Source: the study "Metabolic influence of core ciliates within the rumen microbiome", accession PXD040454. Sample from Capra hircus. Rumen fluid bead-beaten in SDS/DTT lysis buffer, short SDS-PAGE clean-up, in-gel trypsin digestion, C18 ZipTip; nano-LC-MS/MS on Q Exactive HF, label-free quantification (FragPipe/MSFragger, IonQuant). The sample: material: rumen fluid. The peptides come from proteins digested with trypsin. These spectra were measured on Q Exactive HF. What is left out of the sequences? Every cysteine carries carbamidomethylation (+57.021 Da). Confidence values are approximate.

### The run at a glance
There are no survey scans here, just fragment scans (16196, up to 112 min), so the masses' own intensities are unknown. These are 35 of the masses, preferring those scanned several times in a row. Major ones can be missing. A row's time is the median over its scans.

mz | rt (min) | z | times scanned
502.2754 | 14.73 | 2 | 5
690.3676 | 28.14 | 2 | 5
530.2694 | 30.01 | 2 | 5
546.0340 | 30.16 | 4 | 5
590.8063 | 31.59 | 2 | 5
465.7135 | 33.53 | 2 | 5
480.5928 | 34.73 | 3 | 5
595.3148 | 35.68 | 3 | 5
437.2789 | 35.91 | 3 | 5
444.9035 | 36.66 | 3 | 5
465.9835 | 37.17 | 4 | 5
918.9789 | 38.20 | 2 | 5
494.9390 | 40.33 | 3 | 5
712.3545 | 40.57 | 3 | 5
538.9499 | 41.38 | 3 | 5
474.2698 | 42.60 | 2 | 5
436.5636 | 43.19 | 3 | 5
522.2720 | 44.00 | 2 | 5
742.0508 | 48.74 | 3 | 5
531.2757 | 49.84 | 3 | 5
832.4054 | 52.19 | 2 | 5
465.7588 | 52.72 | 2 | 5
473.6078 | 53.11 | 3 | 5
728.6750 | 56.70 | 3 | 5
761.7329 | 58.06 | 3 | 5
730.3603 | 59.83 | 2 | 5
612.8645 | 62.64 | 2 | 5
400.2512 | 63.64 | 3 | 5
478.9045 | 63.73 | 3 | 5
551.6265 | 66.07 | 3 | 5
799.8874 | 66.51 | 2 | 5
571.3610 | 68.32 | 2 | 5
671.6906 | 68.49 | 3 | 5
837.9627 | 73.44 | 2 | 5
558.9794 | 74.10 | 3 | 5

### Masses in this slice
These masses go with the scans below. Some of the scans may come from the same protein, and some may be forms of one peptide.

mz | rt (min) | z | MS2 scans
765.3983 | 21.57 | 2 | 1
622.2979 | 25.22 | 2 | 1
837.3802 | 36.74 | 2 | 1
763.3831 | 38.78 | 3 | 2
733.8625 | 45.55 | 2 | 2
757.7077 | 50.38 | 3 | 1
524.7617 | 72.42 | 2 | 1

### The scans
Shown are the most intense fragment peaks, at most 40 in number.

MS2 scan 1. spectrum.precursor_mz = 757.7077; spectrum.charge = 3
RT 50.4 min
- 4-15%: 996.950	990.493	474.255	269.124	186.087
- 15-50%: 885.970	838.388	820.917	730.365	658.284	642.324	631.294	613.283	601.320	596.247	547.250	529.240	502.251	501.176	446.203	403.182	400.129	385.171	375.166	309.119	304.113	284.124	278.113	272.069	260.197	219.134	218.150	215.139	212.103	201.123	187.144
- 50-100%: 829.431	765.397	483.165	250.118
Plausible peptides: {"[-17.0265]-QCQTLQGSVADAEQRGEVALK": 0.90}
Source protein: Keratin 4 (KRT4, A0A452G800) (or a close relative)
Peak identities: y2 = 260.197, y15(2+) = 765.397, y16(2+) = 829.431, y17(2+) = 885.970, b2 = 272.069, b3 = 400.129, b4 = 501.176, y16-NH3(2+) = 820.917, b4-H2O = 483.165, b5-H2O = 596.247

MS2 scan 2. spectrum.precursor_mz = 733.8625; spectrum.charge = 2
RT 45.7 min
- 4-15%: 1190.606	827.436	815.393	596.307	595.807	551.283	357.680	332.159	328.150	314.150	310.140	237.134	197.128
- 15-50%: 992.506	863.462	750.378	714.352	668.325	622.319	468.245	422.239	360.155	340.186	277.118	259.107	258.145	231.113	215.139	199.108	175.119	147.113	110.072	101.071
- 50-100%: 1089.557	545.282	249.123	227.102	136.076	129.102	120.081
Plausible peptides: {"EFTPELQAEFQK": 0.99}
Source protein: Hemoglobin subunit beta-C (HBBC, P02078) (or a close relative)
Peak identities: y1 = 147.113, y3 = 422.239, y4 = 551.283, y5 = 622.319, y6 = 750.378, y7 = 863.462, y8 = 992.506, y9 = 1089.557, y9(2+) = 545.282, y10 = 1190.606, y10(2+) = 595.807, b2 = 277.118, y1-H2O = 129.102, y2-NH3 = 258.145, b2-H2O = 259.107, b3-H2O = 360.155, a2 = 249.123, int. TP = 199.108, int. PE = 227.102, int. TPE-H2O = 310.140, int. TPE = 328.150, int. PEL = 340.186, int. PELQ = 468.245, int. PELQAE = 668.325, imm. Q = 101.071, imm. F = 120.081, y10(2+) 13C = 596.307

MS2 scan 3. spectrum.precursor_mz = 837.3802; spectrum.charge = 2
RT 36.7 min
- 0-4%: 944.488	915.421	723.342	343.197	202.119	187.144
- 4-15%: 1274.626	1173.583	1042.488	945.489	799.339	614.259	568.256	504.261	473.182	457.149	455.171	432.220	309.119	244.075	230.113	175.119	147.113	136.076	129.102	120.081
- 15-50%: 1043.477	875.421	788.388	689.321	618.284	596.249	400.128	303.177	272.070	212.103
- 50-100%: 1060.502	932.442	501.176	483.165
Relative to scan 1, the neutral mass is about 597.36 Da lighter. The peaks in common include scan 1's b2, b3 and b4.
Plausible peptides: {"[-17.0265]-QCQTLQGSVADAEQR": 0.99}
Source protein: Keratin 4 (KRT4, A0A452G800) (or a close relative)
Peak identities: y1 = 175.119, y2 = 303.177, y3 = 432.220, y5 = 618.284, y6 = 689.321, y7 = 788.388, y8 = 875.421, y9 = 932.442, y10 = 1060.502, y11 = 1173.583, y12 = 1274.626, b2 = 272.070, b3 = 400.128, b4 = 501.176, b5 = 614.259, b7 = 799.339, y9-NH3 = 915.421, y10-H2O = 1042.488, y10-NH3 = 1043.477, b4-H2O = 483.165, b5-H2O = 596.249, a2 = 244.075, a4 = 473.182, int. QT-CO = 202.119, int. QT-H2O = 212.103, int. QT = 230.113, int. QTL = 343.197

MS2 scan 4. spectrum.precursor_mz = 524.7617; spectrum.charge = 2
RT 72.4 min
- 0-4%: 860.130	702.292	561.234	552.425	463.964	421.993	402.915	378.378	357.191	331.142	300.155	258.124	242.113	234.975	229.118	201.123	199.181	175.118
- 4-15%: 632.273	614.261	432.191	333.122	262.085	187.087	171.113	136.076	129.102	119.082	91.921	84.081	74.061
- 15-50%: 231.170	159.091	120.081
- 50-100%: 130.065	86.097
Plausible peptides: {"TCAVEAWVL": 0.99}
Source protein: Beta-microseminoprotein (MSMB, A0A8C2S3Z5)
Peak identities: y2 = 231.170, b2 = 262.085, b3 = 333.122, b4 = 432.191, b5 = 561.234, b6 = 632.273, b6-H2O = 614.261, a1 = 74.061, int. AV = 171.113, int. VE-CO = 201.123, int. VE = 229.118, int. AW = 258.124, int. AVE = 300.155, int. CAV = 331.142, int. AWV = 357.191, imm. L/I = 86.097, imm. W = 159.091

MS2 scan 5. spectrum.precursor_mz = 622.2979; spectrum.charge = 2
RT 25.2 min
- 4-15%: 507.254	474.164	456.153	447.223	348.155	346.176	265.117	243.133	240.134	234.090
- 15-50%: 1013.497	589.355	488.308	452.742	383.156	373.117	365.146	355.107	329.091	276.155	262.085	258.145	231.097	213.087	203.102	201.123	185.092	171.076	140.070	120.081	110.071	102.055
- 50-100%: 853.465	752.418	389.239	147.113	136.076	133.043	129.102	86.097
Plausible peptides: {"ETCTYTVLEK": 0.99}
Source protein: Beta-microseminoprotein (MSMB, A0A8C2S3Z5)
Peak identities: y1 = 147.113, y2 = 276.155, y3 = 389.239, y4 = 488.308, y5 = 589.355, y6 = 752.418, y7 = 853.465, y8 = 1013.497, y8(2+) = 507.254, b2 = 231.097, y1-H2O = 129.102, y2-H2O = 258.145, b2-H2O = 213.087, b3-H2O = 373.117, b4-H2O = 474.164, a1 = 102.055, a2 = 203.102, int. TV = 201.123, int. TC-CO = 234.090, int. LE = 243.133, int. TC = 262.085, int. TY = 265.117, imm. L/I = 86.097, imm. C(cam) = 133.043, imm. Y = 136.076

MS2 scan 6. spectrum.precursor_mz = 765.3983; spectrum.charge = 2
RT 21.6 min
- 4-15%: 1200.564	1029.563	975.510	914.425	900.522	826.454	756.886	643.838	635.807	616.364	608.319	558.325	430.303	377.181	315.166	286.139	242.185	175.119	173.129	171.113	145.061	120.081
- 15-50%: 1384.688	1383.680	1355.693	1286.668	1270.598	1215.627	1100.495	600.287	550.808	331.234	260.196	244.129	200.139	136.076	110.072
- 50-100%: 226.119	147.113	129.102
Plausible peptides: {"GSVADAEQRGEVALK": 0.99}
Source protein: Keratin 4 (KRT4, A0A452G800) (or a close relative)
Peak identities: y1 = 147.113, y2 = 260.196, y3 = 331.234, y4 = 430.303, y6 = 616.364, y8 = 900.522, y9 = 1029.563, y10(2+) = 550.808, y11 = 1215.627, y11(2+) = 608.319, y12 = 1286.668, y12(2+) = 643.838, b2 = 145.061, b3 = 244.129, b4 = 315.166, b9 = 914.425, b11 = 1100.495, b12(2+) = 600.287, b13 = 1270.598, b13(2+) = 635.807, b14 = 1383.680, y1-H2O = 129.102, y2-H2O = 242.185, b3-H2O = 226.119, a14 = 1355.693, prec-NH3(2+) = 756.886, int. VA = 171.113, int. VAD = 286.139, b14 13C = 1384.688

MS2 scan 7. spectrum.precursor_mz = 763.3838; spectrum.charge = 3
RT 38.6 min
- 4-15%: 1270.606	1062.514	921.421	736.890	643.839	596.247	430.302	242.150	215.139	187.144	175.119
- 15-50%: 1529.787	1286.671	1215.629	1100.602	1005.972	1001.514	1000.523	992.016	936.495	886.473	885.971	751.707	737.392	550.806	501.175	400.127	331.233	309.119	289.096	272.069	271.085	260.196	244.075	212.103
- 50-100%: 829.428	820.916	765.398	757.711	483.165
Compared with scan 1, this peptide measures about 17.03 Da heavier. Recurring here: scan 1's y2, y15(2+), y16(2+) and y17(2+). Moved by the same mass: that scan's b2 to 289.096.
Plausible peptides: {"QCQTLQGSVADAEQRGEVALK": 0.99}
Source protein: Keratin 4 (KRT4, A0A452G800) (or a close relative)
Peak identities: y2 = 260.196, y3 = 331.233, y4 = 430.302, y10 = 1100.602, y10(2+) = 550.806, y11 = 1215.629, y12 = 1286.671, y12(2+) = 643.839, y14(2+) = 736.890, y15 = 1529.787, y15(2+) = 765.398, y16(2+) = 829.428, y17(2+) = 885.971, y18(2+) = 936.495, y19(2+) = 1000.523, b2 = 289.096, y16-NH3(2+) = 820.916, y19-NH3(2+) = 992.016, b2-H2O = 271.085, b2-NH3 = 272.069, b3-NH3 = 400.127, b4-NH3 = 501.175, b19-H2O(2+) = 1005.972, b20-H2O(2+) = 1062.514, prec-NH3(3+) = 757.711, int. TL-CO = 187.144, int. TL = 215.139, int. LQ = 242.150, y14(2+) 13C = 737.392, y17(2+) 13C = 886.473

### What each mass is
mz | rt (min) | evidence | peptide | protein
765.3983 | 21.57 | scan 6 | GSVADAEQRGEVALK | KRT4 (or a close relative)
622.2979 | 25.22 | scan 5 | ETCTYTVLEK | MSMB
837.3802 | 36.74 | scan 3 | [-17.0265]-QCQTLQGSVADAEQR | KRT4 (or a close relative)
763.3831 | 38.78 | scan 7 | QCQTLQGSVADAEQRGEVALK | KRT4 (or a close relative)
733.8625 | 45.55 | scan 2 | EFTPELQAEFQK | HBBC (or a close relative)
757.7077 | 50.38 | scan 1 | [-17.0265]-QCQTLQGSVADAEQRGEVALK | KRT4 (or a close relative)
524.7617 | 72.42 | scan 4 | TCAVEAWVL | MSMB

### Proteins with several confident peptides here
- Scans 1, 3, 6 and 7: 3 peptides of Keratin 4 (KRT4, A0A452G800). These scans cover residues 391-411 of its 555 residues.
- Scans 4 and 5: 2 peptides of Beta-microseminoprotein (MSMB, A0A8C2S3Z5). These scans cover residues 88-97 and 103-111 of its 111 residues.